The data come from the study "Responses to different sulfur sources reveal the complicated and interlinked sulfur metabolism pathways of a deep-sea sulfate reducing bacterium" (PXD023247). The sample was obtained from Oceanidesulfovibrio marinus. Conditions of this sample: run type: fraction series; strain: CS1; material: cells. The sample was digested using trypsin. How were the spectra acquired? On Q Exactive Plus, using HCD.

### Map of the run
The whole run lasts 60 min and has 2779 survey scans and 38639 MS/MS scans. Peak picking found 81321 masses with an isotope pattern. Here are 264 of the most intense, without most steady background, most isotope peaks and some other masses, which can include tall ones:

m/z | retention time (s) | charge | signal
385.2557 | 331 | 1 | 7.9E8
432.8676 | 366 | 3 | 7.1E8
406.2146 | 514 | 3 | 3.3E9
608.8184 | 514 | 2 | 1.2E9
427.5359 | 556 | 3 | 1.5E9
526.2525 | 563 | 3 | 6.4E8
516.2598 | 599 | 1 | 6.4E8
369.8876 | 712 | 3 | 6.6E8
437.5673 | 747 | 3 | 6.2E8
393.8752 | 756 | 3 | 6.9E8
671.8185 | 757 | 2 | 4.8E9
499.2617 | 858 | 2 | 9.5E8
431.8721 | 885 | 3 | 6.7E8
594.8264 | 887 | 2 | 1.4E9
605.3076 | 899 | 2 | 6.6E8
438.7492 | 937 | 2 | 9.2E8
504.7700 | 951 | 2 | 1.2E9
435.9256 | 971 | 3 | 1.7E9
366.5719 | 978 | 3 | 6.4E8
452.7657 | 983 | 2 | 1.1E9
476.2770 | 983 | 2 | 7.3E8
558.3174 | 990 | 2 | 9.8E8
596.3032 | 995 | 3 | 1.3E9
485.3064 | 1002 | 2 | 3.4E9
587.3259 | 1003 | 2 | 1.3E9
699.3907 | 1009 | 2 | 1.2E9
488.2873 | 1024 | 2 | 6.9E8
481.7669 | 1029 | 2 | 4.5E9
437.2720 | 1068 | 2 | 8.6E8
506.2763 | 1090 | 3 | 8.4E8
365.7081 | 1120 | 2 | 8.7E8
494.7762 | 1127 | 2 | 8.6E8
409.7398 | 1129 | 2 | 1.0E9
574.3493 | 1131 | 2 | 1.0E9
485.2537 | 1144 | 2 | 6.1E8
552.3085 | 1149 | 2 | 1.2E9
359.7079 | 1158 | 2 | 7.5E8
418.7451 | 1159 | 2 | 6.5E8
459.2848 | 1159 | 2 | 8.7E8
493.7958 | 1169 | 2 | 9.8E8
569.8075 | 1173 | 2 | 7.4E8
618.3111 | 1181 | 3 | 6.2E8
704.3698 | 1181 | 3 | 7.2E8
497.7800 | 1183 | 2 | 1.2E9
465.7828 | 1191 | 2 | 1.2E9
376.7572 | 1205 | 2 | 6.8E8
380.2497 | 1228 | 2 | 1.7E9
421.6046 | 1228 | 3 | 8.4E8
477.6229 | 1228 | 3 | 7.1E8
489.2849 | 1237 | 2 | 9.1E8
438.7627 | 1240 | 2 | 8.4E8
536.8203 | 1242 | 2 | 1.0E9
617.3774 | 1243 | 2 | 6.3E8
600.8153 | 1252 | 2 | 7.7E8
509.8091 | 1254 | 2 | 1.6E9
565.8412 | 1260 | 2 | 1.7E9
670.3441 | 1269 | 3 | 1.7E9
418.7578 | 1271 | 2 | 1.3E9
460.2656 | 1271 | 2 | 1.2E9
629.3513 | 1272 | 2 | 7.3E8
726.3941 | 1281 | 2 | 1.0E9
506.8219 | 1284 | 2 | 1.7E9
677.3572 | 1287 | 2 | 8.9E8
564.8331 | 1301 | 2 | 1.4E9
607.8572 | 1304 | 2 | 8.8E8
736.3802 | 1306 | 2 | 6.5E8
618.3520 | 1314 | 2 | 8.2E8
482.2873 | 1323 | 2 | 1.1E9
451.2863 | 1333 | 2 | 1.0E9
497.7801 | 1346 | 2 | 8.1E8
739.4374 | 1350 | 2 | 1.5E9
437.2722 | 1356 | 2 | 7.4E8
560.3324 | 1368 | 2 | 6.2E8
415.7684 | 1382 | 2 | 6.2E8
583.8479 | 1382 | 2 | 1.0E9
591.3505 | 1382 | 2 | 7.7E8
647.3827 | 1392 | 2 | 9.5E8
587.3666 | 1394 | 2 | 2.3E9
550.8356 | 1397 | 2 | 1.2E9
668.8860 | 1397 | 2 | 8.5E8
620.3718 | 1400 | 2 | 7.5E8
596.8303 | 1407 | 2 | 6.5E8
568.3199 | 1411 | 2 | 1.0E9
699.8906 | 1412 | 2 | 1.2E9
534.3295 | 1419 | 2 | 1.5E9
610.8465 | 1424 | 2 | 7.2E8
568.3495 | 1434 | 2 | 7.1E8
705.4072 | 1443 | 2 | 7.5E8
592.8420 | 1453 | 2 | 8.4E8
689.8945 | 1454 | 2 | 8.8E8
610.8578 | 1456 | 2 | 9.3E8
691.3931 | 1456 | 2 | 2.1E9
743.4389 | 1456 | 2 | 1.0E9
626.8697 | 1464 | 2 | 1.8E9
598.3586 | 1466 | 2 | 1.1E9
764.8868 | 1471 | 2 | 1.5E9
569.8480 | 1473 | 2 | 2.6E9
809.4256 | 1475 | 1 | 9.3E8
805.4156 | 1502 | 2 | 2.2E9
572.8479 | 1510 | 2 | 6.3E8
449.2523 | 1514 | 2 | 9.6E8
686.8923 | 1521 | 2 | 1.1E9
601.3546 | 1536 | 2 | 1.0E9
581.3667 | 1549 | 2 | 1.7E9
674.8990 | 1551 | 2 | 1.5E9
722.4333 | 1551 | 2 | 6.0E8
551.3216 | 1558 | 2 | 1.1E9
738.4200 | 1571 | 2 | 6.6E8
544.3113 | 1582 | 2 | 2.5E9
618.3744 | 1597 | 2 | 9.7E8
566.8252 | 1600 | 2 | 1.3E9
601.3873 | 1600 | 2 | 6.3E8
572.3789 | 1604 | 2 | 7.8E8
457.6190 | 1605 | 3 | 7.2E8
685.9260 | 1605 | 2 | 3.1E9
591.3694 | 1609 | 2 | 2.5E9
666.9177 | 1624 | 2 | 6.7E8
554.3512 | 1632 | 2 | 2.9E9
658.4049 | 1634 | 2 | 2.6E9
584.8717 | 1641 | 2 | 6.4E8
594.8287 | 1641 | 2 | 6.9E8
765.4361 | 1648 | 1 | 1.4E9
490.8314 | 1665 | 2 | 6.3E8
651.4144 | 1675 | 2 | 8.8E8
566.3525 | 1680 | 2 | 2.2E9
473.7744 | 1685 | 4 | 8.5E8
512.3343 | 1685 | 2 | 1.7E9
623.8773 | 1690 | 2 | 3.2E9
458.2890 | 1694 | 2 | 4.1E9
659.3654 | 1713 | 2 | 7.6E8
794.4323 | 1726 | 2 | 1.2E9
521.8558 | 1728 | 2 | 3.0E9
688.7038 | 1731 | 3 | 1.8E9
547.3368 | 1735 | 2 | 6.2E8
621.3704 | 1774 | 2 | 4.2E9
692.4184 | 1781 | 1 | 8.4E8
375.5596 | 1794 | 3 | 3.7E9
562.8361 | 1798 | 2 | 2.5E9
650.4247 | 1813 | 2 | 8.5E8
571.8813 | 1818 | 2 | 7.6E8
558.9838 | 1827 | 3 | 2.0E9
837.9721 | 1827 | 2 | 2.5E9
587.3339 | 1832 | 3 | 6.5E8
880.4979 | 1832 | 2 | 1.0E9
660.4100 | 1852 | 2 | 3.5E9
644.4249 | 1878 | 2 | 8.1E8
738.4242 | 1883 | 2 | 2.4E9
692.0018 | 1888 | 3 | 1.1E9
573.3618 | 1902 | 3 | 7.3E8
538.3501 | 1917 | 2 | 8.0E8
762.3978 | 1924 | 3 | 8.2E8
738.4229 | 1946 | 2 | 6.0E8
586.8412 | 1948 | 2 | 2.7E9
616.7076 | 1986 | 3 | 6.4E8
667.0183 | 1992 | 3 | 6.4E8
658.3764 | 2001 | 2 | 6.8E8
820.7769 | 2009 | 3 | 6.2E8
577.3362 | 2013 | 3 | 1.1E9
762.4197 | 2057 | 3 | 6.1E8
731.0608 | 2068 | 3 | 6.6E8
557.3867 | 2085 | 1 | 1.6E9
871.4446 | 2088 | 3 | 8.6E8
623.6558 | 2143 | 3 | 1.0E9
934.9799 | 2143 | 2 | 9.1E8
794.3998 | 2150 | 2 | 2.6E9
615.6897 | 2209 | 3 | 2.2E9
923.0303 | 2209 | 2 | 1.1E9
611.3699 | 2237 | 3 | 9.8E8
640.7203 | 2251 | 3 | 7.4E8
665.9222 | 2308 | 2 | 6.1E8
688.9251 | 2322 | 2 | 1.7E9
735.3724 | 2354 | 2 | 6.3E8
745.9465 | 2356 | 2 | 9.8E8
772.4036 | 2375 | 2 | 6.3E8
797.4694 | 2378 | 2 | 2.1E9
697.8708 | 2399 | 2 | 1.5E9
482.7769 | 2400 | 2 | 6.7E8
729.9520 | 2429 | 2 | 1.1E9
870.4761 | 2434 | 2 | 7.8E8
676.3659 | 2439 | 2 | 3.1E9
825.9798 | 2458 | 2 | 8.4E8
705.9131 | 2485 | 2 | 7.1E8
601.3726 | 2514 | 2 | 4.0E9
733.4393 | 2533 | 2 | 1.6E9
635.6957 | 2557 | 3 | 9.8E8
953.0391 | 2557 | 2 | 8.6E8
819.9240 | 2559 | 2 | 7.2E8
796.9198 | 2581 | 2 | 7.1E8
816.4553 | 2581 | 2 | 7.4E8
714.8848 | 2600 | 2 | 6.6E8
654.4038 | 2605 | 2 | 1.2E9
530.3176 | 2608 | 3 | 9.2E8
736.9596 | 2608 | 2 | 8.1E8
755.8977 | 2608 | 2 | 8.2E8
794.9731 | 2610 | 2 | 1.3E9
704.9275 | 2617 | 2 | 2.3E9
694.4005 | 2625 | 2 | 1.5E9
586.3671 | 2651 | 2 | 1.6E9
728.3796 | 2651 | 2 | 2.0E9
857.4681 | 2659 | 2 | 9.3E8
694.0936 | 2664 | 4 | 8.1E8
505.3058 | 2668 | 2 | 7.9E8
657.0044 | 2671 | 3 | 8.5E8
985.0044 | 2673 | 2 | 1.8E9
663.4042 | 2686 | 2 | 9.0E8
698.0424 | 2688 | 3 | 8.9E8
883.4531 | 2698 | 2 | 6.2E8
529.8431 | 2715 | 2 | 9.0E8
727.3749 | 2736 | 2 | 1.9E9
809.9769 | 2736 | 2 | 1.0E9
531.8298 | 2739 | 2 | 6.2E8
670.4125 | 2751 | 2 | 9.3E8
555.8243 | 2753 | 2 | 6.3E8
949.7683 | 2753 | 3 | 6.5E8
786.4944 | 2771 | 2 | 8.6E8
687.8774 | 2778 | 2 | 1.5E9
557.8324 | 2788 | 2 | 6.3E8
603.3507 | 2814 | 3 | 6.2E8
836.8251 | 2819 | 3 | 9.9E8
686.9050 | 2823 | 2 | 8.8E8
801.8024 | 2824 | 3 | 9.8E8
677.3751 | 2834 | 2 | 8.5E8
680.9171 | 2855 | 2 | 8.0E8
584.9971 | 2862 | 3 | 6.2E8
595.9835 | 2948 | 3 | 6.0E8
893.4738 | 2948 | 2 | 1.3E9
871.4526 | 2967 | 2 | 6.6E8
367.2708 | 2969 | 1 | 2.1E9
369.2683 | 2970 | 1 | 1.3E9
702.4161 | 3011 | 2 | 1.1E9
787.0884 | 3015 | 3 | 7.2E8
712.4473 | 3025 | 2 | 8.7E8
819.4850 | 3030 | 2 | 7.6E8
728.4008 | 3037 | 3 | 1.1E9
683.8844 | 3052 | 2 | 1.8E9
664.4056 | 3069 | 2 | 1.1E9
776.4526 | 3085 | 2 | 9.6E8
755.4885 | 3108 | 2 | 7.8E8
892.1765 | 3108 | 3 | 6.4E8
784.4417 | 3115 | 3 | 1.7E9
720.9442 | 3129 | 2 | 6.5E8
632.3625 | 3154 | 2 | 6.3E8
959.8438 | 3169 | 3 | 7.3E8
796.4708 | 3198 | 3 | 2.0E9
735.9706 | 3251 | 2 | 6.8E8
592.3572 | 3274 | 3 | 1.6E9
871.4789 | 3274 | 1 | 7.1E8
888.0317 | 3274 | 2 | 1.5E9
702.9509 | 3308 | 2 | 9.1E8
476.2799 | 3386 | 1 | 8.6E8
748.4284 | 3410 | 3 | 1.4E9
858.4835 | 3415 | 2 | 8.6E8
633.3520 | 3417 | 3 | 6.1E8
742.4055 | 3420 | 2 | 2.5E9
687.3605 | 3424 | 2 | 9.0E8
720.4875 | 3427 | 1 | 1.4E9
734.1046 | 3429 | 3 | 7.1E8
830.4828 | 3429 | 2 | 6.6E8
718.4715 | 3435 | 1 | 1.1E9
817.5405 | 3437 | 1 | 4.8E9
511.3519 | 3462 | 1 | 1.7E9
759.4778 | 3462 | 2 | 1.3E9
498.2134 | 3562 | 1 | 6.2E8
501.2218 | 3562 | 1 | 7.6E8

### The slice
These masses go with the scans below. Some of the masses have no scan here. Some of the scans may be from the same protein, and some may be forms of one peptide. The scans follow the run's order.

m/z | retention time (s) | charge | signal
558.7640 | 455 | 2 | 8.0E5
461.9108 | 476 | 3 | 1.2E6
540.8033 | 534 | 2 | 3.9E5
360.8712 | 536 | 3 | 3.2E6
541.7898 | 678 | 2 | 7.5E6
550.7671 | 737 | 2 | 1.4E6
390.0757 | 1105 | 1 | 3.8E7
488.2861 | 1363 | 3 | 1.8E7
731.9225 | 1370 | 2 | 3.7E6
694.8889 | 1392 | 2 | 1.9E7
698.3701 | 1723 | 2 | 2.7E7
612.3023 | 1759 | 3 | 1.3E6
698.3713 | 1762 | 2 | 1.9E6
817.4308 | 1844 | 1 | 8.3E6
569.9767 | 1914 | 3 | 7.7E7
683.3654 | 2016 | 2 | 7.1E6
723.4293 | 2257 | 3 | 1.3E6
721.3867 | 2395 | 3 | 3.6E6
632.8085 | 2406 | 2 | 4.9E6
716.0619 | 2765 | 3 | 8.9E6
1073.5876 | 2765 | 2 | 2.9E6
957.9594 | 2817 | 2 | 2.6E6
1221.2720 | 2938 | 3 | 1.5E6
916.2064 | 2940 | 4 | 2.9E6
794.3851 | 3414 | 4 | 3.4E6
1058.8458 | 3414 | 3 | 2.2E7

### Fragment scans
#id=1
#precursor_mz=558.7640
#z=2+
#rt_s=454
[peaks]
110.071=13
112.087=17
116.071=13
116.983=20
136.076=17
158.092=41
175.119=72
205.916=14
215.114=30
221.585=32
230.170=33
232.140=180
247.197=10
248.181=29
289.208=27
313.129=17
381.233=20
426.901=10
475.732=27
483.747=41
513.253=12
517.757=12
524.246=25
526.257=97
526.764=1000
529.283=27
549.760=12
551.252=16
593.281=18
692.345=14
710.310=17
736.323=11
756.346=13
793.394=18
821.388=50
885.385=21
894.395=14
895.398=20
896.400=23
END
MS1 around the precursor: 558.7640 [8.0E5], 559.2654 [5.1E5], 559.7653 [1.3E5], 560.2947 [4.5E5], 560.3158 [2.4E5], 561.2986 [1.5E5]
Peak identities: 175.119 [y1 +R]; 232.140 [y2 +G]; 524.246 [y4 +YE]; 593.281 [b3 +(+229.16)-SM(+15.99)E]; 756.346 [b4 +Y]; 885.385 [b5 +E]; 158.092 [y1-NH3]; 215.114 [y2-NH3]; 736.323 [y6-CH4SO]; 529.283 [b3-CH4SO]; 692.345 [b4-CH4SO]; 821.388 [b5-CH4SO]; 289.208 [a1]; 526.764 [prec-CH4SO²⁺]; 549.760 [prec-H2O²⁺]; 112.087 [imm(R-NH3)]; 136.076 [imm(Y)]; 230.170 [intact tag]
Proposed peptide: (+229.16)-SM(+15.99)EYEGR (firm, 98%)
Source protein: ABC transporter substrate-binding protein (DQK91_02325, A0A6P1ZQC5)

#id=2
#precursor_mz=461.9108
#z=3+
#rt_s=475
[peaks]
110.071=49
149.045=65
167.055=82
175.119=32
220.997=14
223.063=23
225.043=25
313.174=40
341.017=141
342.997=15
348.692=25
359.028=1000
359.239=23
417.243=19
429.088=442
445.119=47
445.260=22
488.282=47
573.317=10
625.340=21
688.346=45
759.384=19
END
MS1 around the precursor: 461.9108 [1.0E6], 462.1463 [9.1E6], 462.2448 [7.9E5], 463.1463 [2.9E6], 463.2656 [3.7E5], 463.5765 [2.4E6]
Peak identities: 175.119 [y1 +R]; 359.239 [y3 +AI]; 488.282 [y4 +E]; 625.340 [y5 +H]; 313.174 [y5²⁺]; 348.692 [y6²⁺ +A]; 445.260 [b3 +(+229.16)-SGA]; 573.317 [b4 +Q]; 688.346 [b5 +D]; 759.384 [b6 +A]; 110.071 [imm(H)]
Proposed peptide: (+229.16)-SGAQDAHEAIR (firm, 99%)
Source protein: DNA topoisomerase 1 (topA, A0ABX6NIU0)

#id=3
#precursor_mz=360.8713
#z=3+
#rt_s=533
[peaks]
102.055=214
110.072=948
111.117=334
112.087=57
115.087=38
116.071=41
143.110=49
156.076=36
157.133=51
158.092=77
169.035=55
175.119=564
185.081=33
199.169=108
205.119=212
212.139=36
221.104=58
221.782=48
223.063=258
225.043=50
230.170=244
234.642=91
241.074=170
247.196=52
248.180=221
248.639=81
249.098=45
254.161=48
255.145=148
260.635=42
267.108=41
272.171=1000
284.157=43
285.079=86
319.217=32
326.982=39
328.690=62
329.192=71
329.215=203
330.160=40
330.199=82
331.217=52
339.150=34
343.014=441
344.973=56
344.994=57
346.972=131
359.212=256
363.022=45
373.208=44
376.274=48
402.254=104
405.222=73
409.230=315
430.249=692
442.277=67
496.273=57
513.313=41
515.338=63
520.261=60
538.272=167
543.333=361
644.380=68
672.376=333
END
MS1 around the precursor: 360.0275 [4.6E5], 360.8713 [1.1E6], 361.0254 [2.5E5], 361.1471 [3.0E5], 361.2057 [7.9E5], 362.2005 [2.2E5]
Peak identities: 175.119 [y1 +R]; 272.171 [y2 +P]; 409.230 [y3 +H]; 205.119 [y3²⁺]; 538.272 [y4 +E]; 359.212 [b1 +(+229.16)-E]; 430.249 [b2 +A]; 543.333 [b3 +L]; 672.376 [b4 +E]; 405.222 [b5²⁺ +H]; 158.092 [y1-NH3]; 254.161 [y2-H2O]; 255.145 [y2-NH3]; 520.261 [y4-H2O]; 260.635 [y4-H2O²⁺]; 331.217 [a1]; 402.254 [a2]; 515.338 [a3]; 644.380 [a4]; 249.098 [EH-H2O internal]; 267.108 [EH internal]; 102.055 [imm(E)]; 110.072 [imm(H)]; 112.087 [imm(R-NH3)]; 230.170 [intact tag]
Proposed peptide: (+229.16)-EALEHPR (firm, 99%)
Source protein: DNA topoisomerase 1 (topA, A0ABX6NIU0)

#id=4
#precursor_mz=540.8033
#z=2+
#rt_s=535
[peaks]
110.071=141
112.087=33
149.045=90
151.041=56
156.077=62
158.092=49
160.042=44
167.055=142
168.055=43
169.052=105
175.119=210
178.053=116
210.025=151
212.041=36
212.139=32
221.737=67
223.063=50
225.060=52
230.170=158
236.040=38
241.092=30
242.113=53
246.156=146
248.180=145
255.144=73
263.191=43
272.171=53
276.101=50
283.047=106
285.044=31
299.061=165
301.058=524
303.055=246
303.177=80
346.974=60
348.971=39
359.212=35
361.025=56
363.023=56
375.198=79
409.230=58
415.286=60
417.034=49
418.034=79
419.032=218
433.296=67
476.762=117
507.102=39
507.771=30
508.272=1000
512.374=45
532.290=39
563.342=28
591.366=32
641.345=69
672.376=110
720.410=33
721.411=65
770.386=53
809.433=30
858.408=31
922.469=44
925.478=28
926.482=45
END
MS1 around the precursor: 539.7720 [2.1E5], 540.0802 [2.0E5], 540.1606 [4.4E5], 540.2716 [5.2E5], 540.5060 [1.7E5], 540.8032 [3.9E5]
The same neutral mass as scan 3, at another charge and at about the same time. Shared peaks include scan 3's b1, b4, y1, y2 and y3.
Peak identities: 175.119 [y1 +R]; 272.171 [y2 +P]; 409.230 [y3 +H]; 359.212 [b1 +(+229.16)-E]; 672.376 [b4 +ALE]; 809.433 [b5 +H]; 158.092 [y1-NH3]; 255.144 [y2-NH3]; 532.290 [prec-NH3²⁺]; 110.071 [imm(H)]; 112.087 [imm(R-NH3)]; 230.170 [intact tag]
Proposed peptide: (+229.16)-EALEHPR (good, 90%)
Source protein: DNA topoisomerase 1 (topA, A0ABX6NIU0)

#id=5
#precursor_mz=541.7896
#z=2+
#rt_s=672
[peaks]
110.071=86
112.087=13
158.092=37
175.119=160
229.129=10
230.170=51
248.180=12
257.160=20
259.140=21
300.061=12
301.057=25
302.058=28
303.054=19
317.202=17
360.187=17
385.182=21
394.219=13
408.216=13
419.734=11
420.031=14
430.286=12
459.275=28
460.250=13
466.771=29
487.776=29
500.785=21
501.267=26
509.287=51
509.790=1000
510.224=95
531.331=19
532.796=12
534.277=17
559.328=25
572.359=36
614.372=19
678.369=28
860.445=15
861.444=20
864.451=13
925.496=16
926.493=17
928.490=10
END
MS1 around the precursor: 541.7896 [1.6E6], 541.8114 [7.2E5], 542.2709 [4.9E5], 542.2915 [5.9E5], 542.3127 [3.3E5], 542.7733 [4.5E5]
Peak identities: 175.119 [y1 +R]; 317.202 [b1 +(+229.16)-S]; 430.286 [b2 +L]; 559.328 [b3 +E]; 158.092 [y1-NH3]; 259.140 [y2-NH3]; 360.187 [y3-NH3]; 460.250 [y4-CH4SO]; 531.331 [a3]; 509.790 [prec-CH4SO²⁺]; 112.087 [imm(R-NH3)]; 230.170 [intact tag]
Proposed peptide: (+229.16)-SLEM(+15.99)TTR (good, 90%)
Source protein: Queuine tRNA-ribosyltransferase (tgt, A0A6P1ZJT7)

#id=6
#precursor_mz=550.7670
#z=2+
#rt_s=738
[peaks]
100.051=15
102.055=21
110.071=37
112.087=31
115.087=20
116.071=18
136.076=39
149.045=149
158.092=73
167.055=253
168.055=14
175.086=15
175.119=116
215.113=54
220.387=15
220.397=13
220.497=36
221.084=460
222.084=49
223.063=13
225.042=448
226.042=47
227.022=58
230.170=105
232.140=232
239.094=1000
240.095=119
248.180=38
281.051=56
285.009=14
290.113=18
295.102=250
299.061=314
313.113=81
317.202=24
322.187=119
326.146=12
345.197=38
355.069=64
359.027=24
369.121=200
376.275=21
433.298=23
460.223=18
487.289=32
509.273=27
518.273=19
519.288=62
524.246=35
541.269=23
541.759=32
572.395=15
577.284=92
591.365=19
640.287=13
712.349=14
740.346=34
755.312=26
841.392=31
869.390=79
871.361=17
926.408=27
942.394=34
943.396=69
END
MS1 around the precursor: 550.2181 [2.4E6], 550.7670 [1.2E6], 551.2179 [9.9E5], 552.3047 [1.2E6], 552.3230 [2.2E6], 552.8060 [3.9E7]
Relative to scan 1, this peptide measures about 15.99 Da lighter. Recurring here: that scan's y1, y2 and y4. Moved by the same mass: that scan's b3 to 577.284, b4 to 740.346, b5 to 869.390.
Peak identities: 175.119 [y1 +R]; 232.140 [y2 +G]; 524.246 [y4 +YE]; 317.202 [b1 +(+229.16)-S]; 577.284 [b3 +ME]; 740.346 [b4 +Y]; 869.390 [b5 +E]; 926.408 [b6 +G]; 158.092 [y1-NH3]; 215.113 [y2-NH3]; 712.349 [a4]; 841.392 [a5]; 541.759 [prec-H2O²⁺]; 102.055 [imm(E)]; 112.087 [imm(R-NH3)]; 136.076 [imm(Y)]; 230.170 [intact tag]
Proposed peptide: (+229.16)-SMEYEGR (good, 95%)
Source protein: ABC transporter substrate-binding protein (DQK91_02325, A0A6P1ZQC5)

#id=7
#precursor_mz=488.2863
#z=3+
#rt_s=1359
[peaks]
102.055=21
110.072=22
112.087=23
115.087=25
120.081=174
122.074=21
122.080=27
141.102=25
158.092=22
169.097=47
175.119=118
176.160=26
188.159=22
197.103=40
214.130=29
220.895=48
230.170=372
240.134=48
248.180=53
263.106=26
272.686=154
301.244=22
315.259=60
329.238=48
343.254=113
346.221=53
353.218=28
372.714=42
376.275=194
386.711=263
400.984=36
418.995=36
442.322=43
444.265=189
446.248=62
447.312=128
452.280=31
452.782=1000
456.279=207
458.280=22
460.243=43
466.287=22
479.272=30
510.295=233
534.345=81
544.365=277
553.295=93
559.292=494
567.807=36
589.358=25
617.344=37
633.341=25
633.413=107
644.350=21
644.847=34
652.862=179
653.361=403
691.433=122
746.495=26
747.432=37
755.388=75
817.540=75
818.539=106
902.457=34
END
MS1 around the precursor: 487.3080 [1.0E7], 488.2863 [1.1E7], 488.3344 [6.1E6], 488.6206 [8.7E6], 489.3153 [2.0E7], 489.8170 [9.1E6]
Peak identities: 376.275 [y1 +K(+229.16)]; 447.312 [y2 +A]; 544.365 [y3 +P]; 272.686 [y3²⁺]; 691.433 [y4 +F]; 346.221 [y4²⁺]; 452.782 [y6²⁺ +GR]; 510.295 [y7²⁺ +D]; 567.807 [y8²⁺ +D]; 329.238 [b1 +(+229.16)-V]; 444.265 [b2 +D]; 559.292 [b3 +D]; 386.711 [b5²⁺ +GR]; 460.243 [b6²⁺ +F]; 755.388 [b5-NH3]; 902.457 [b6-NH3]; 301.244 [a1]; 141.102 [PA-CO internal]; 169.097 [PA internal]; 214.130 [GR internal]; 112.087 [imm(R-NH3)]; 120.081 [imm(F)]; 230.170 [intact tag]
Proposed peptide: (+229.16)-VDDGRFPAK(+229.16) (firm, 99%)
Source protein: Alpha-1,4-glucan:maltose-1-phosphate maltosyltransferase (glgE, A0ABX6NFE2)

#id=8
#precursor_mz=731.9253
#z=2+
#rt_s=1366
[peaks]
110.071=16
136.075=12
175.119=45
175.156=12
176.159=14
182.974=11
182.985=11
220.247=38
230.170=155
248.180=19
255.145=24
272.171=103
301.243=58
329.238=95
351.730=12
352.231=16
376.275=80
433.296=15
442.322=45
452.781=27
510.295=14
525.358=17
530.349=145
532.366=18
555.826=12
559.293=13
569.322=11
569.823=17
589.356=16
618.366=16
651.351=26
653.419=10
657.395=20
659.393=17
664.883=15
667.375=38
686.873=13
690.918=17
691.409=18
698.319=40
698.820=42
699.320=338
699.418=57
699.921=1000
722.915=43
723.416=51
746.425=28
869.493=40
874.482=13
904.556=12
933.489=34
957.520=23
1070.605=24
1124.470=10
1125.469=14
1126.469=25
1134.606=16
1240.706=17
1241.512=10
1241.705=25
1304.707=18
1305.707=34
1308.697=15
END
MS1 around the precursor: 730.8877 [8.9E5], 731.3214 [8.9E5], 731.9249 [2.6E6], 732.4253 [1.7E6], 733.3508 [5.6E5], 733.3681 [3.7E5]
The same neutral mass as scan 7, at another charge and at about the same time. Shared peaks include that scan's b1, b3, y1, y6²⁺ and y7²⁺.
Peak identities: 376.275 [y1 +K(+229.16)]; 904.556 [y6]; 452.781 [y6²⁺]; 510.295 [y7²⁺ +D]; 1134.606 [y8 +D]; 329.238 [b1 +(+229.16)-V]; 559.293 [b3 +DD]; 301.243 [a1]; 722.915 [prec-H2O²⁺]; 723.416 [prec-NH3²⁺]; 230.170 [intact tag]
Proposed peptide: (+229.16)-VDDGRFPAK(+229.16) (good, 90%)
Source protein: Alpha-1,4-glucan:maltose-1-phosphate maltosyltransferase (glgE, A0ABX6NFE2)

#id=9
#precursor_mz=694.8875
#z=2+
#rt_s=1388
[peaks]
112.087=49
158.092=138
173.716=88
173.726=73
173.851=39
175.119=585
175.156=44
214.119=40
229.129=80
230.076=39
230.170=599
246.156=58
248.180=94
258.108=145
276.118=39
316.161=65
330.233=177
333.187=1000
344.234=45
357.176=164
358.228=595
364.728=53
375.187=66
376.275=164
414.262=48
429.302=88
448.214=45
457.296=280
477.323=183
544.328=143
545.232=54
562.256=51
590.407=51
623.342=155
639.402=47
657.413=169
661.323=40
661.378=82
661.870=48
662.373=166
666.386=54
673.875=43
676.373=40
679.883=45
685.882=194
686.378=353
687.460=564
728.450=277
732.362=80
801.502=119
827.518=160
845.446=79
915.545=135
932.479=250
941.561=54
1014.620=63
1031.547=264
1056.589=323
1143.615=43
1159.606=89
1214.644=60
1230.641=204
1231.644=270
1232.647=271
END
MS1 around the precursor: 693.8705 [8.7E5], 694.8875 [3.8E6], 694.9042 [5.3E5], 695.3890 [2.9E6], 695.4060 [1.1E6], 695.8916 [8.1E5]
Peak identities: 175.119 [y1 +R]; 246.156 [y2 +A]; 333.187 [y3 +S]; 448.214 [y4 +D]; 562.256 [y5 +N]; 661.323 [y6 +V]; 732.362 [y7 +A]; 845.446 [y8 +L]; 932.479 [y9 +S]; 1031.547 [y10 +V]; 358.228 [b1 +(+229.16)-Q]; 457.296 [b2 +V]; 544.328 [b3 +S]; 657.413 [b4 +L]; 728.450 [b5 +A]; 827.518 [b6 +V]; 941.561 [b7 +N]; 1056.589 [b8 +D]; 1143.615 [b9 +S]; 158.092 [y1-NH3]; 229.129 [y2-NH3]; 316.161 [y3-NH3]; 545.232 [y5-NH3]; 639.402 [b4-H2O]; 330.233 [a1]; 429.302 [a2]; 685.882 [prec-H2O²⁺]; 686.378 [prec-NH3²⁺]; 214.119 [VN internal]; 230.076 [ND internal]; 112.087 [imm(R-NH3)]; 230.170 [intact tag]
Proposed peptide: (+229.16)-QVSLAVNDSAR (firm, 99%)
Source protein: Phosphoribosylformylglycinamidine synthase subunit PurQ (E8L03_03400, A0ABX6NBR0)

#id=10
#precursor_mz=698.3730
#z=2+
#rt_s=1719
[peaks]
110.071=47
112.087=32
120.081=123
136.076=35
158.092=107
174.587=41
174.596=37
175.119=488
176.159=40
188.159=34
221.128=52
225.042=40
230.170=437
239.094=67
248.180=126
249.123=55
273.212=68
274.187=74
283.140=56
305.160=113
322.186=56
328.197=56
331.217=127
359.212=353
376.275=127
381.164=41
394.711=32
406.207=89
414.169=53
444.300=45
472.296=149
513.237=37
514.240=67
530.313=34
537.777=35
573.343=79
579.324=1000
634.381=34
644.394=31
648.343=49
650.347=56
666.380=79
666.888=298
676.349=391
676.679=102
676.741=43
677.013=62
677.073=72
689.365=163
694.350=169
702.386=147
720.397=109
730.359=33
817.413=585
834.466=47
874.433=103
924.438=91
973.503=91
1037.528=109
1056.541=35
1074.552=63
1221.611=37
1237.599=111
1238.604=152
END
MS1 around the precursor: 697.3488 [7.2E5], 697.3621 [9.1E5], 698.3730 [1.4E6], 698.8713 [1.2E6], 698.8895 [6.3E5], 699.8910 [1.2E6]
Peak identities: 175.119 [y1 +R]; 322.186 [y2 +F]; 579.324 [y5 +GVT]; 694.350 [y6 +N(+0.98)]; 924.438 [y8 +TE]; 1037.528 [y9 +I]; 359.212 [b1 +(+229.16)-E]; 472.296 [b2 +I]; 573.343 [b3 +T]; 702.386 [b4 +E]; 817.413 [b5 +N(+0.98)]; 874.433 [b6 +G]; 973.503 [b7 +V]; 1074.552 [b8 +T]; 1221.611 [b9 +F]; 158.092 [y1-NH3]; 305.160 [y2-NH3]; 406.207 [y3-NH3]; 1056.541 [b8-H2O]; 331.217 [a1]; 444.300 [a2]; 689.365 [prec-H2O²⁺]; 221.128 [TF-CO internal]; 249.123 [TF internal]; 112.087 [imm(R-NH3)]; 120.081 [imm(F)]; 230.170 [intact tag]
Proposed peptide: (+229.16)-EITEN(+0.98)GVTFR (firm, 99%)
Source protein: Queuine tRNA-ribosyltransferase (tgt, A0A6P1ZJT7)

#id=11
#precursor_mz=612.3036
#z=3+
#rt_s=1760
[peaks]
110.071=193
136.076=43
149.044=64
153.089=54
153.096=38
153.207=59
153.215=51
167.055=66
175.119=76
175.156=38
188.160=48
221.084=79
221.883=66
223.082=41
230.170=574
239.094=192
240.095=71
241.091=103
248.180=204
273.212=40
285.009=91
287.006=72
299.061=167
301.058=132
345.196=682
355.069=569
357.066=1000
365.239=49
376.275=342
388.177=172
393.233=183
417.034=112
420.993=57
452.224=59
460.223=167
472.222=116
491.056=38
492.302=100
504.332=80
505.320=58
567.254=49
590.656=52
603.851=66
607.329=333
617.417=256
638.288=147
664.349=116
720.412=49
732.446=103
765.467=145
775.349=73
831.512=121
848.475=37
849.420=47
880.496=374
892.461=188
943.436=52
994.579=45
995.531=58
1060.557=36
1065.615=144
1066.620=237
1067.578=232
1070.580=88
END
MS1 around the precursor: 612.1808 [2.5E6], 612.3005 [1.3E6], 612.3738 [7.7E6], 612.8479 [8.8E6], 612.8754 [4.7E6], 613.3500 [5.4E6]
Peak identities: 175.119 [y1 +R]; 452.224 [y3 +NY]; 567.254 [y4 +D]; 638.288 [y5 +A]; 775.349 [y6 +H]; 388.177 [y6²⁺]; 943.436 [y8 +PA]; 472.222 [y8²⁺]; 664.349 [b4]; 892.461 [b6 +LD]; 1060.557 [b8 +PA]; 273.212 [a1]; 110.071 [imm(H)]; 136.076 [imm(Y)]; 230.170 [intact tag]
Proposed peptide: (+229.16)-AFSELDPAHADNYR (good, 90%)
Source protein: ABC transporter substrate-binding protein (DQK91_02325, A0A6P1ZQC5)

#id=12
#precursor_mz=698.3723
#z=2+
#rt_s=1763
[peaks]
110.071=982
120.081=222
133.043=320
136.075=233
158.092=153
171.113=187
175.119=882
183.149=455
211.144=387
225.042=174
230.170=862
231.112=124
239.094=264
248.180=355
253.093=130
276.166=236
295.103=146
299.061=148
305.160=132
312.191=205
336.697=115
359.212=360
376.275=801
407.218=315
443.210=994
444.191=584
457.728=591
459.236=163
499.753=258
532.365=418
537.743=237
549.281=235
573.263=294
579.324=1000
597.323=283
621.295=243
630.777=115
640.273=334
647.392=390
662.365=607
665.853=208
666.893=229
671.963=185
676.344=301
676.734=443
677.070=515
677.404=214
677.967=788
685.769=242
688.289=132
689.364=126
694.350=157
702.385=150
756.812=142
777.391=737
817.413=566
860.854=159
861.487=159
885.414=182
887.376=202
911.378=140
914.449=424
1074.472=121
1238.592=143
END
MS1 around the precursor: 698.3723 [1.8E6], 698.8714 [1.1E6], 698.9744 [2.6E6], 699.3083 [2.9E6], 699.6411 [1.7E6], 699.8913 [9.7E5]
Same precursor as scan 10. Shared peaks include scan 10's b1, b4, b5, y1, y5 and y6.
Peak identities: 175.119 [y1 +R]; 579.324 [y5]; 694.350 [y6 +N(+0.98)]; 359.212 [b1 +(+229.16)-E]; 702.385 [b4 +ITE]; 817.413 [b5 +N(+0.98)]; 158.092 [y1-NH3]; 305.160 [y2-NH3]; 676.344 [y6-H2O]; 689.364 [prec-H2O²⁺]; 120.081 [imm(F)]; 230.170 [intact tag]
Proposed peptide: (+229.16)-EITEN(+0.98)GVTFR (tentative, 55%) / none of these (tentative, 45%)
Source protein: Queuine tRNA-ribosyltransferase (tgt, A0A6P1ZJT7), if the peptide is right

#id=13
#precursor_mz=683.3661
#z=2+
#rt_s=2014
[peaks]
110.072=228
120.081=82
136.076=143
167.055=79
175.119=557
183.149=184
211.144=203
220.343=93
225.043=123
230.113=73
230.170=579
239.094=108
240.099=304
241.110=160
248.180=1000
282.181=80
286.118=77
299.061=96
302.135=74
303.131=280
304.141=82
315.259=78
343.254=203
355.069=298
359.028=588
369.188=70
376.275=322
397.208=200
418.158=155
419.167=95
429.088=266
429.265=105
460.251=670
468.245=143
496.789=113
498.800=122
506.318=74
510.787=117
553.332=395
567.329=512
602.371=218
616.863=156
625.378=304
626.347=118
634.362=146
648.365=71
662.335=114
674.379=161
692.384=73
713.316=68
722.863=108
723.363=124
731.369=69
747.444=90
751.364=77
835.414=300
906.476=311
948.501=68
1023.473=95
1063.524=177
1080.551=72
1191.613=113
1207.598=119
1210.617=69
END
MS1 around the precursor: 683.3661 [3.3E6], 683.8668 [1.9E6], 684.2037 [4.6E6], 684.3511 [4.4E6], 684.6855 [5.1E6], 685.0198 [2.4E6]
Peak identities: 175.119 [y1 +R]; 460.251 [y4 +LGD]; 731.369 [y7 +GVD]; 1023.473 [y9 +YE]; 343.254 [b1 +(+229.16)-L]; 506.318 [b2 +Y]; 692.384 [b4 +EG]; 906.476 [b6 +VD]; 1191.613 [b9 +LGD]; 315.259 [a1]; 136.076 [imm(Y)]; 230.170 [intact tag]
Proposed peptide: (+229.16)-LYEGVDLGDR (firm, 99%)
Source protein: DNA topoisomerase 1 (topA, A0ABX6NIU0)

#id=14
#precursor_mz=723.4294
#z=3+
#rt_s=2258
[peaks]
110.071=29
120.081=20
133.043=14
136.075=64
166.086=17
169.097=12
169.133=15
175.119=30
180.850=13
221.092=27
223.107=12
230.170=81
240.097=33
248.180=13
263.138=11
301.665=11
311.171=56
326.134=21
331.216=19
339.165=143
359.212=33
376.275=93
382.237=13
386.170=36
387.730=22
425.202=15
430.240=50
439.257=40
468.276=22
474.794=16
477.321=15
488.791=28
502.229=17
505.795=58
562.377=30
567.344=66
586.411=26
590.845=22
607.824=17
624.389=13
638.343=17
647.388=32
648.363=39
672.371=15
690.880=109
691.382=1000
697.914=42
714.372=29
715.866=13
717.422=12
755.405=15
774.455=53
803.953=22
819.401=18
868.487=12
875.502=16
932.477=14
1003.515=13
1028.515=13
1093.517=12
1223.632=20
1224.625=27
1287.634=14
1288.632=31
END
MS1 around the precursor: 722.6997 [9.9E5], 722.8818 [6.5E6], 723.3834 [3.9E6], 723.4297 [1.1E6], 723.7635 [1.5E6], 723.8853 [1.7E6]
Peak identities: 376.275 [y1 +K(+229.16)]; 562.377 [y3 +SV]; 774.455 [y5 +PD]; 387.730 [y5²⁺]; 875.502 [y6 +T]; 359.212 [b1 +(+229.16)-E]; 505.795 [b7²⁺]; 590.845 [b9²⁺ +VA]; 647.388 [b10²⁺ +I]; 697.914 [b11²⁺ +T]; 803.953 [b13²⁺ +PD]; 331.216 [a1]; 717.422 [prec-H2O³⁺]; 230.170 [intact tag]
Proposed peptide: (+229.16)-EAIRPVDVAITPDSVK(+229.16) (good, 85%) / none of these (speculative, 15%)
Source protein: DNA topoisomerase 1 (topA, A0ABX6NIU0)

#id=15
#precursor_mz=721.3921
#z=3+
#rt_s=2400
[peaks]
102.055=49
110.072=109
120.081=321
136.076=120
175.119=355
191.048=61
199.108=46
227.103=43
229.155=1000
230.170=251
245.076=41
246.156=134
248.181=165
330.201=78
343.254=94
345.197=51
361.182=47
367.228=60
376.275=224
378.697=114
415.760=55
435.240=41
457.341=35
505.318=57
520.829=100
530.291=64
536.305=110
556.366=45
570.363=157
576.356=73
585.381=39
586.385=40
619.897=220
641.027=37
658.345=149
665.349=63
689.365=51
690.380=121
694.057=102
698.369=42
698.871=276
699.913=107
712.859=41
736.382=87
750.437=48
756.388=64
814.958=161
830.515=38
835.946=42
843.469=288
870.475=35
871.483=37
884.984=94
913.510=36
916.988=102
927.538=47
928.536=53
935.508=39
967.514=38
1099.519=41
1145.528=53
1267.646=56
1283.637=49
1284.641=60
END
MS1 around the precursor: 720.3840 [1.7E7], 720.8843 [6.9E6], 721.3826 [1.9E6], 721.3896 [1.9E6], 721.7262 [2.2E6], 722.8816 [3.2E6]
Peak identities: 229.155 [y2 +PL]; 330.201 [y3 +T]; 345.197 [b1 +(+229.16)-D]; 830.515 [b4 +AGK(+229.16)]; 415.760 [b4²⁺]; 520.829 [b6²⁺ +PL]; 570.363 [b7²⁺ +V]; 619.897 [b8²⁺ +V]; 699.913 [b9²⁺ +C(+57.02)]; 750.437 [b10²⁺ +T]; 814.958 [b11²⁺ +E]; 843.469 [b12²⁺ +G]; 916.988 [b13²⁺ +M(+15.99)]; 967.514 [b14²⁺ +T]; 102.055 [imm(E)]; 230.170 [intact tag]
Proposed peptide: (+229.16)-DAGK(+229.16)PLVVC(+57.02)TEGM(+15.99)TPL (firm, 99%)
Source protein: ABC transporter substrate-binding protein (DQK91_02325, A0A6P1ZQC5)

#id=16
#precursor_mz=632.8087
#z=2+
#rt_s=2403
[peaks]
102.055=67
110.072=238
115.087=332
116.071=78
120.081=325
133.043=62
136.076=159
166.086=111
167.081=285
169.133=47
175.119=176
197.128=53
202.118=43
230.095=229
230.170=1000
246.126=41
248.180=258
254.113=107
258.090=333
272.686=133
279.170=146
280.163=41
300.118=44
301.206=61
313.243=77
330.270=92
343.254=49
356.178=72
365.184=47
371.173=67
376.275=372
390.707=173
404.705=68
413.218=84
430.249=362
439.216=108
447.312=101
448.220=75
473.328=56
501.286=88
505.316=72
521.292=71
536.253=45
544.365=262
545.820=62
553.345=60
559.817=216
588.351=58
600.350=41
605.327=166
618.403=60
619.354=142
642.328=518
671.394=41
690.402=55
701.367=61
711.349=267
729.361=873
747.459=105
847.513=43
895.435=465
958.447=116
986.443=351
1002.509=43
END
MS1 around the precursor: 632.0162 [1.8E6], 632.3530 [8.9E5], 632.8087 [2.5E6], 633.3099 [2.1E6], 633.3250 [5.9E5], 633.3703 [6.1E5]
Peak identities: 166.086 [y1 +F]; 279.170 [y2 +I]; 536.253 [y4 +PC(+57.02)]; 301.206 [b1 +(+229.16)-A]; 430.249 [b2 +E]; 642.328 [b4 +PD]; 729.361 [b5 +S]; 986.443 [b7 +PC(+57.02)]; 711.349 [b5-H2O]; 701.367 [a5]; 958.447 [a7]; 300.118 [PDS internal]; 371.173 [PC(+57.02)I internal]; 102.055 [imm(E)]; 120.081 [imm(F)]; 133.043 [imm(C(cam))]; 230.170 [intact tag]
Proposed peptide: (+229.16)-AEPDSPC(+57.02)IF (firm, 99%)
Source protein: Phosphoribosylformylglycinamidine synthase subunit PurQ (E8L03_03400, A0ABX6NBR0)

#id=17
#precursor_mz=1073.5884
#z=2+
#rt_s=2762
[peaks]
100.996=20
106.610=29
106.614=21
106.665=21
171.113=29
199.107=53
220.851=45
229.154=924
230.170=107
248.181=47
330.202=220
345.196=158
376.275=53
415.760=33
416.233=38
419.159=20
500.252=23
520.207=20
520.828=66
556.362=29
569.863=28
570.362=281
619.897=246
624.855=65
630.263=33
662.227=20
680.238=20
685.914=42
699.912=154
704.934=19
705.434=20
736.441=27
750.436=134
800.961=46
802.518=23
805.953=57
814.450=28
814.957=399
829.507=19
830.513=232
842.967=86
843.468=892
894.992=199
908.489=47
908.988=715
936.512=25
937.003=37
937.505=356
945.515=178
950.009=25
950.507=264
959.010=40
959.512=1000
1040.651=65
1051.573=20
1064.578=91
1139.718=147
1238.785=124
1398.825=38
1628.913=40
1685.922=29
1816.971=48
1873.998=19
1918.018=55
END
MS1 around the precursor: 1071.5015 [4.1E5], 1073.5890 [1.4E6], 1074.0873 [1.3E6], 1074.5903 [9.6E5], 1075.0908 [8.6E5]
Against scan 15, the neutral mass is about 15.99 Da lighter. The peaks in common include that scan's b4, b8²⁺, b9²⁺, b10²⁺, b11²⁺, b12²⁺, y2 and y3. Shifted by that mass, divided by the ion's charge: scan 15's b13²⁺ to 908.988, b14²⁺ to 959.512.
Peak identities: 229.154 [y2 +PL]; 330.202 [y3 +T]; 345.196 [b1 +(+229.16)-D]; 416.233 [b2 +A]; 830.513 [b4 +GK(+229.16)]; 1040.651 [b6 +PL]; 1139.718 [b7 +V]; 1238.785 [b8 +V]; 619.897 [b8²⁺]; 1398.825 [b9 +C(+57.02)]; 699.912 [b9²⁺]; 750.436 [b10²⁺ +T]; 1628.913 [b11 +E]; 814.957 [b11²⁺]; 1685.922 [b12 +G]; 843.468 [b12²⁺]; 1816.971 [b13 +M]; 908.988 [b13²⁺]; 1918.018 [b14 +T]; 959.512 [b14²⁺]; 500.252 [y5-H2O]; 805.953 [b11-H2O²⁺]; 950.507 [b14-H2O²⁺]; 802.518 [a4]; 1064.578 [prec-H2O²⁺]; 171.113 [TP-CO internal]; 199.107 [TP internal]; 419.159 [TEGM internal]; 230.170 [intact tag]
Proposed peptide: (+229.16)-DAGK(+229.16)PLVVC(+57.02)TEGMTPL (firm, 99%)
Source protein: ABC transporter substrate-binding protein (DQK91_02325, A0A6P1ZQC5)

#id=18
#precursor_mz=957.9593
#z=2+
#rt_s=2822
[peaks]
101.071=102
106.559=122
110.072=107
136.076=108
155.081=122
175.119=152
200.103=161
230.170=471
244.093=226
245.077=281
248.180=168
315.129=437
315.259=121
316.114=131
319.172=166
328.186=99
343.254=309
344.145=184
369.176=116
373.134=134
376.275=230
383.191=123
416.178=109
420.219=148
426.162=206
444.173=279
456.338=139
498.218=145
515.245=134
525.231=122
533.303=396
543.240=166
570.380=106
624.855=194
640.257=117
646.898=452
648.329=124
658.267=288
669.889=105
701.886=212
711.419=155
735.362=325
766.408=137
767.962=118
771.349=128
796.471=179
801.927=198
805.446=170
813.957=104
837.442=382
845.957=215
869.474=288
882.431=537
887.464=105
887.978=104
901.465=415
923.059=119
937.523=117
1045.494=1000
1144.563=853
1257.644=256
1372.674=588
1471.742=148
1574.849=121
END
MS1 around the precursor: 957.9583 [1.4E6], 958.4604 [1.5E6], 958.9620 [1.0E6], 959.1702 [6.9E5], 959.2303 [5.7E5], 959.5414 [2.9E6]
Peak identities: 175.119 [y1 +R]; 319.172 [y3 +SG]; 420.219 [y4 +T]; 533.303 [y5 +L]; 648.329 [y6 +D]; 735.362 [y7 +S]; 882.431 [y8 +F]; 1045.494 [y9 +Y]; 1144.563 [y10 +V]; 1257.644 [y11 +I]; 1372.674 [y12 +D]; 1471.742 [y13 +V]; 200.103 [b3 +AGA]; 315.129 [b4 +D]; 444.173 [b5 +E]; 543.240 [b6 +V]; 658.267 [b7 +D]; 771.349 [b8 +I]; 426.162 [b5-H2O]; 525.231 [b6-H2O]; 640.257 [b7-H2O]; 101.071 [a2]; 416.178 [a5]; 515.245 [a6]; 244.093 [GAD internal]; 245.077 [DE internal]; 316.114 [ADE internal]; 328.186 [VDI internal]; 344.145 [DEV internal]; 373.134 [GADE internal]; 136.076 [imm(Y)]
Proposed peptide: AGADEVDIVYFSDLTSGR (firm, 99%)
Source protein: Phosphoribosylformylglycinamidine synthase subunit PurQ (E8L03_03400, A0ABX6NBR0)

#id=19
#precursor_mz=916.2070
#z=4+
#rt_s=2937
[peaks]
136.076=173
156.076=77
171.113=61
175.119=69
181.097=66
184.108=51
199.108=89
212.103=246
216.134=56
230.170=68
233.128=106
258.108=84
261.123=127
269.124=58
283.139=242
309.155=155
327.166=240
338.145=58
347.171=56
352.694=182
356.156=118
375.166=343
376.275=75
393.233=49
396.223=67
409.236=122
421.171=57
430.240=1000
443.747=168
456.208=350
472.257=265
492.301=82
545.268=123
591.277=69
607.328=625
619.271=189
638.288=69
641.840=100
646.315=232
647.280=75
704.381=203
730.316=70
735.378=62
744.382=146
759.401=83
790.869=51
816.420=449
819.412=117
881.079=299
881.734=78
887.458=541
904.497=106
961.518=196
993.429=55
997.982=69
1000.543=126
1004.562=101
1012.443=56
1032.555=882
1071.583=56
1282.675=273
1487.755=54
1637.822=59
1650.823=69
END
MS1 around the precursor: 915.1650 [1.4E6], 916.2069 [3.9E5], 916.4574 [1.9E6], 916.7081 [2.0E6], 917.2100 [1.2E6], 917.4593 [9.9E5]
Peak identities: 175.119 [y1 +R]; 430.240 [y4 +PTG]; 545.268 [y5 +D]; 646.315 [y6 +T]; 759.401 [y7 +L]; 816.420 [y8 +G]; 887.458 [y9 +A]; 1000.543 [y10 +I]; 1071.583 [y11 +A]; 1282.675 [y13 +PN]; 641.840 [y13²⁺]; 1637.822 [y17]; 819.412 [y17²⁺]; 393.233 [b1 +(+229.16)-Y]; 492.301 [b2 +V]; 607.328 [b3 +D]; 704.381 [b4 +P]; 904.497 [b6 +LS]; 961.518 [b7 +G]; 1032.555 [b8 +A]; 1487.755 [b12]; 1650.823 [b13 +Y]; 997.982 [y20-NH3²⁺]; 1004.562 [a8]; 171.113 [GL internal]; 181.097 [PT-H2O internal]; 184.108 [NP-CO internal]; 199.108 [PT internal]; 212.103 [NP internal]; 233.128 [YP-CO internal]; 258.108 [QE internal]; 261.123 [YP internal]; 269.124 [PNG internal]; 283.139 [PNA internal]; 309.155 [PTQ-H2O internal]; 327.166 [PTQ internal]; 356.156 [PNGS internal]; 375.166 [PYN internal]; 396.223 [PNAI internal]; 421.171 [QEY internal]; 456.208 [PTQE internal]; 619.271 [PTQEY internal]; 136.076 [imm(Y)]; 230.170 [intact tag]
Proposed peptide: (+229.16)-YVDPLSGAPTQEYPYNPNGSPNAIAGLTDPTGR (firm, 99%)
Source protein: Phosphoribosylformylglycinamidine synthase subunit PurQ (E8L03_03400, A0ABX6NBR0)

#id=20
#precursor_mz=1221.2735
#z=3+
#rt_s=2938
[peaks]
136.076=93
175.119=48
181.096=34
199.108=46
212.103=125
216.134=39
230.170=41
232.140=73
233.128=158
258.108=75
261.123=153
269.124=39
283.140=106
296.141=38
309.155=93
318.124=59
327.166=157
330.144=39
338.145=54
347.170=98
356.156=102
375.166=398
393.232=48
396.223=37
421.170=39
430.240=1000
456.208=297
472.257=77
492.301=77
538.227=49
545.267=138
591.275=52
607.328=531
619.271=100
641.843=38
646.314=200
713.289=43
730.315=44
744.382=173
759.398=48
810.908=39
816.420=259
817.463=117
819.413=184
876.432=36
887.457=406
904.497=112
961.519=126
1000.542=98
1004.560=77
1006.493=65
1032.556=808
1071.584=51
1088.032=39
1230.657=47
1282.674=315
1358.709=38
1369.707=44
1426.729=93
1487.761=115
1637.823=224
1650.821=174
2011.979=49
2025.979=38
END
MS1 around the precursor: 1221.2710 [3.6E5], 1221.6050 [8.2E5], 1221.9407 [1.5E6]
Same neutral mass as scan 19, in a different charge state and at about the same time. Shared peaks include scan 19's y8, y9, y10, y11, y13, y13²⁺, y17 and y17²⁺.
Peak identities: 175.119 [y1 +R]; 232.140 [y2 +G]; 430.240 [y4 +PT]; 545.267 [y5 +D]; 646.314 [y6 +T]; 759.398 [y7 +L]; 816.420 [y8 +G]; 887.457 [y9 +A]; 1000.542 [y10 +I]; 1071.584 [y11 +A]; 1282.674 [y13 +PN]; 641.843 [y13²⁺]; 1369.707 [y14 +S]; 1426.729 [y15 +G]; 1637.823 [y17 +PN]; 819.413 [y17²⁺]; 876.432 [y18²⁺ +N]; 2011.979 [y20 +PY]; 1006.493 [y20²⁺]; 1088.032 [y21²⁺ +Y]; 393.232 [b1 +(+229.16)-Y]; 492.301 [b2 +V]; 607.328 [b3 +D]; 817.463 [b5 +PL]; 904.497 [b6 +S]; 961.519 [b7 +G]; 1032.556 [b8 +A]; 1230.657 [b10 +PT]; 1358.709 [b11 +Q]; 1487.761 [b12 +E]; 1650.821 [b13 +Y]; 810.908 [y17-NH3²⁺]; 1004.560 [a8]; 181.096 [PT-H2O internal]; 199.108 [PT internal]; 212.103 [NP internal]; 233.128 [YP-CO internal]; 258.108 [QE internal]; 261.123 [YP internal]; 269.124 [PNG internal]; 283.140 [PNA internal]; 309.155 [PTQ-H2O internal]; 327.166 [PTQ internal]; 356.156 [PNGS internal]; 375.166 [PYN internal]; 396.223 [PNAI internal]; 421.170 [QEY internal]; 456.208 [PTQE internal]; 538.227 [YPYN internal]; 619.271 [PTQEY internal]; 136.076 [imm(Y)]; 230.170 [intact tag]
Proposed peptide: (+229.16)-YVDPLSGAPTQEYPYNPNGSPNAIAGLTDPTGR (firm, 99%)
Source protein: Phosphoribosylformylglycinamidine synthase subunit PurQ (E8L03_03400, A0ABX6NBR0)

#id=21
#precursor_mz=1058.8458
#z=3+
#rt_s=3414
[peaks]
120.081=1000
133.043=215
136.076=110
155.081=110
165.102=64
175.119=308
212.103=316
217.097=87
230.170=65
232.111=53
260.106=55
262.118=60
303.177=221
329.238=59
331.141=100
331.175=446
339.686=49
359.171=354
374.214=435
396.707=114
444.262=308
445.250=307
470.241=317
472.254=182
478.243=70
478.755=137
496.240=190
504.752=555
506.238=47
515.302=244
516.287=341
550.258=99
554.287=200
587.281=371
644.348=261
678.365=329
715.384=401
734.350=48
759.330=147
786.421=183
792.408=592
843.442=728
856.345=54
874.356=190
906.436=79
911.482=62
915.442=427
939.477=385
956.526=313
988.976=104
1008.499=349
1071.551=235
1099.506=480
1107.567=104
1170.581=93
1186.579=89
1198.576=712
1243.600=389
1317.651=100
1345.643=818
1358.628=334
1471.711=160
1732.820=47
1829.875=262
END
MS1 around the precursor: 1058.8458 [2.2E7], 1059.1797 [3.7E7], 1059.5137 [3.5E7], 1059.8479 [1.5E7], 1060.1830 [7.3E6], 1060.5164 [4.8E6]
Peak identities: 175.119 [y1 +R]; 303.177 [y2 +Q]; 374.214 [y3 +A]; 445.250 [y4 +A]; 516.287 [y5 +A]; 644.348 [y6 +Q]; 715.384 [y7 +A]; 786.421 [y8 +A]; 843.442 [y9 +G]; 956.526 [y10 +L]; 1071.551 [y11 +D]; 1186.579 [y12 +D]; 1243.600 [y13 +G]; 1358.628 [y14 +D]; 1471.711 [y15 +L]; 1732.820 [y18 +GGF]; 1829.875 [y19 +P]; 915.442 [y19²⁺]; 988.976 [y20²⁺ +F]; 329.238 [b1 +(+229.16)-V]; 444.262 [b2 +D]; 515.302 [b3 +A]; 678.365 [b4 +Y]; 792.408 [b5 +N]; 939.477 [b6 +F]; 1099.506 [b7 +C(+57.02)]; 1198.576 [b8 +V]; 1345.643 [b9 +F]; 906.436 [y19-H2O²⁺]; 911.482 [a6]; 1170.581 [a8]; 1317.651 [a9]; 155.081 [PG internal]; 212.103 [PGG internal]; 232.111 [C(+57.02)V-CO internal]; 260.106 [C(+57.02)V internal]; 262.118 [NF internal]; 359.171 [FPGG internal]; 472.254 [PGGFL internal]; 587.281 [PGGFLD internal]; 120.081 [imm(F)]; 133.043 [imm(C(cam))]; 136.076 [imm(Y)]; 230.170 [intact tag]
Proposed peptide: (+229.16)-VDAYNFC(+57.02)VFPGGFLDGDDLGAAQAAAQR (firm, 99%)
Source protein: Phosphoribosylformylglycinamidine synthase subunit PurQ (E8L03_03400, A0ABX6NBR0)

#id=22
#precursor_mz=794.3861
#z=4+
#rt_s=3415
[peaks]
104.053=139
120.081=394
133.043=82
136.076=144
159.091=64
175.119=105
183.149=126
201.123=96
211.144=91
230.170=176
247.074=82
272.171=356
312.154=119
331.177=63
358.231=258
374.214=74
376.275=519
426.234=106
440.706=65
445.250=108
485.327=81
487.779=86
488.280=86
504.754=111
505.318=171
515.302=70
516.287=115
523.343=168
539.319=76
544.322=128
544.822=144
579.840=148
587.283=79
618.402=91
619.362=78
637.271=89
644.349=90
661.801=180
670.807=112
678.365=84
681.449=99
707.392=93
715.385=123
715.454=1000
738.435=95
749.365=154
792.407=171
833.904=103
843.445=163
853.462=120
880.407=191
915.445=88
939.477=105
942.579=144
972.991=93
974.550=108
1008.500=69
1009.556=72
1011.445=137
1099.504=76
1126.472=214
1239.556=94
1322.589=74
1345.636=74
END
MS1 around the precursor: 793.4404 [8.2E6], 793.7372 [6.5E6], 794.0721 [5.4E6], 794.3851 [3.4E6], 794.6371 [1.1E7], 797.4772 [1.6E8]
The same neutral mass as scan 21, at another charge and at about the same time. Shared peaks include scan 21's y1, y3, y4, y5, y6, y7, y9 and y19²⁺.
Peak identities: 175.119 [y1 +R]; 374.214 [y3 +AQ]; 445.250 [y4 +A]; 516.287 [y5 +A]; 644.349 [y6 +Q]; 715.385 [y7 +A]; 843.445 [y9 +GA]; 915.445 [y19²⁺]; 515.302 [b3 +(+229.16)-VDA]; 678.365 [b4 +Y]; 792.407 [b5 +N]; 939.477 [b6 +F]; 1099.504 [b7 +C(+57.02)]; 1345.636 [b9 +VF]; 670.807 [y14-H2O²⁺]; 587.283 [PGGFLD internal]; 120.081 [imm(F)]; 133.043 [imm(C(cam))]; 136.076 [imm(Y)]; 230.170 [intact tag]
Proposed peptide: (+229.16)-VDAYNFC(+57.02)VFPGGFLDGDDLGAAQAAAQR (good, 90%)
Source protein: Phosphoribosylformylglycinamidine synthase subunit PurQ (E8L03_03400, A0ABX6NBR0)

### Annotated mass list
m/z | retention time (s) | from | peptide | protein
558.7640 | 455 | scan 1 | (+229.16)-SM(+15.99)EYEGR | ABC transporter substrate-binding protein (A0A6P1ZQC5)
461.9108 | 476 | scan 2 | (+229.16)-SGAQDAHEAIR | topA
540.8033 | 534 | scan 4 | (+229.16)-EALEHPR | topA
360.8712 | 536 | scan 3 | (+229.16)-EALEHPR | topA
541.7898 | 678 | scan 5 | (+229.16)-SLEM(+15.99)TTR | tgt
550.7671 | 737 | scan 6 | (+229.16)-SMEYEGR | ABC transporter substrate-binding protein (A0A6P1ZQC5)
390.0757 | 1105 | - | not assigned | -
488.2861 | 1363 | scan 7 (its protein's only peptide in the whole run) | (+229.16)-VDDGRFPAK(+229.16) | glgE (rests on one peptide)
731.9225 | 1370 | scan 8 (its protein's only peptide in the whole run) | (+229.16)-VDDGRFPAK(+229.16) | glgE (rests on one peptide)
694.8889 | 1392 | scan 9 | (+229.16)-QVSLAVNDSAR | Phosphoribosylformylglycinamidine synthase subunit PurQ (A0ABX6NBR0)
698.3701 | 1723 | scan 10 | (+229.16)-EITEN(+0.98)GVTFR | tgt
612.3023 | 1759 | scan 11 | (+229.16)-AFSELDPAHADNYR | ABC transporter substrate-binding protein (A0A6P1ZQC5)
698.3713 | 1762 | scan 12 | (+229.16)-EITEN(+0.98)GVTFR (uncertain) | tgt, if the peptide is right
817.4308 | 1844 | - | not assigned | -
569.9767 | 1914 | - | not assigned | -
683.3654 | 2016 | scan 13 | (+229.16)-LYEGVDLGDR | topA
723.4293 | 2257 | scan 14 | (+229.16)-EAIRPVDVAITPDSVK(+229.16) | topA
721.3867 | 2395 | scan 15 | (+229.16)-DAGK(+229.16)PLVVC(+57.02)TEGM(+15.99)TPL | ABC transporter substrate-binding protein (A0A6P1ZQC5)
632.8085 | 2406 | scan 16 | (+229.16)-AEPDSPC(+57.02)IF | Phosphoribosylformylglycinamidine synthase subunit PurQ (A0ABX6NBR0)
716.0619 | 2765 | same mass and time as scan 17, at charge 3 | (+229.16)-DAGK(+229.16)PLVVC(+57.02)TEGMTPL | ABC transporter substrate-binding protein (A0A6P1ZQC5)
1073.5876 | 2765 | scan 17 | (+229.16)-DAGK(+229.16)PLVVC(+57.02)TEGMTPL | ABC transporter substrate-binding protein (A0A6P1ZQC5)
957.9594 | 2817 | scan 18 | AGADEVDIVYFSDLTSGR | Phosphoribosylformylglycinamidine synthase subunit PurQ (A0ABX6NBR0)
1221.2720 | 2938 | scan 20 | (+229.16)-YVDPLSGAPTQEYPYNPNGSPNAIAGLTDPTGR | Phosphoribosylformylglycinamidine synthase subunit PurQ (A0ABX6NBR0)
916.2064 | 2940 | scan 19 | (+229.16)-YVDPLSGAPTQEYPYNPNGSPNAIAGLTDPTGR | Phosphoribosylformylglycinamidine synthase subunit PurQ (A0ABX6NBR0)
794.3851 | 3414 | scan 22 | (+229.16)-VDAYNFC(+57.02)VFPGGFLDGDDLGAAQAAAQR | Phosphoribosylformylglycinamidine synthase subunit PurQ (A0ABX6NBR0)
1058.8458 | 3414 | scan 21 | (+229.16)-VDAYNFC(+57.02)VFPGGFLDGDDLGAAQAAAQR | Phosphoribosylformylglycinamidine synthase subunit PurQ (A0ABX6NBR0)

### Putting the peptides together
- Scans 1, 6, 11, 15 and 17: 3 peptides of ABC transporter substrate-binding protein (DQK91_02325, A0A6P1ZQC5). These scans cover residues 103-125 and 149-162 of its 317 residues.
- Scans 2, 3, 4, 13 and 14: 4 peptides of DNA topoisomerase 1 (topA, A0ABX6NIU0). These scans cover residues 120-126, 287-296 and 344-366 of its 757 residues.
- Scans 5 and 10: 2 peptides of Queuine tRNA-ribosyltransferase (tgt, A0A6P1ZJT7). These scans cover residues 107-116 and 162-168 of its 381 residues. Scan 12 may belong here too.
- Scans 9, 16, 18, 19, 20, 21 and 22: 5 peptides of Phosphoribosylformylglycinamidine synthase subunit PurQ (E8L03_03400, A0ABX6NBR0). These scans cover residues 27-44, 47-74, 126-136, 146-154 and 193-225 of its 273 residues.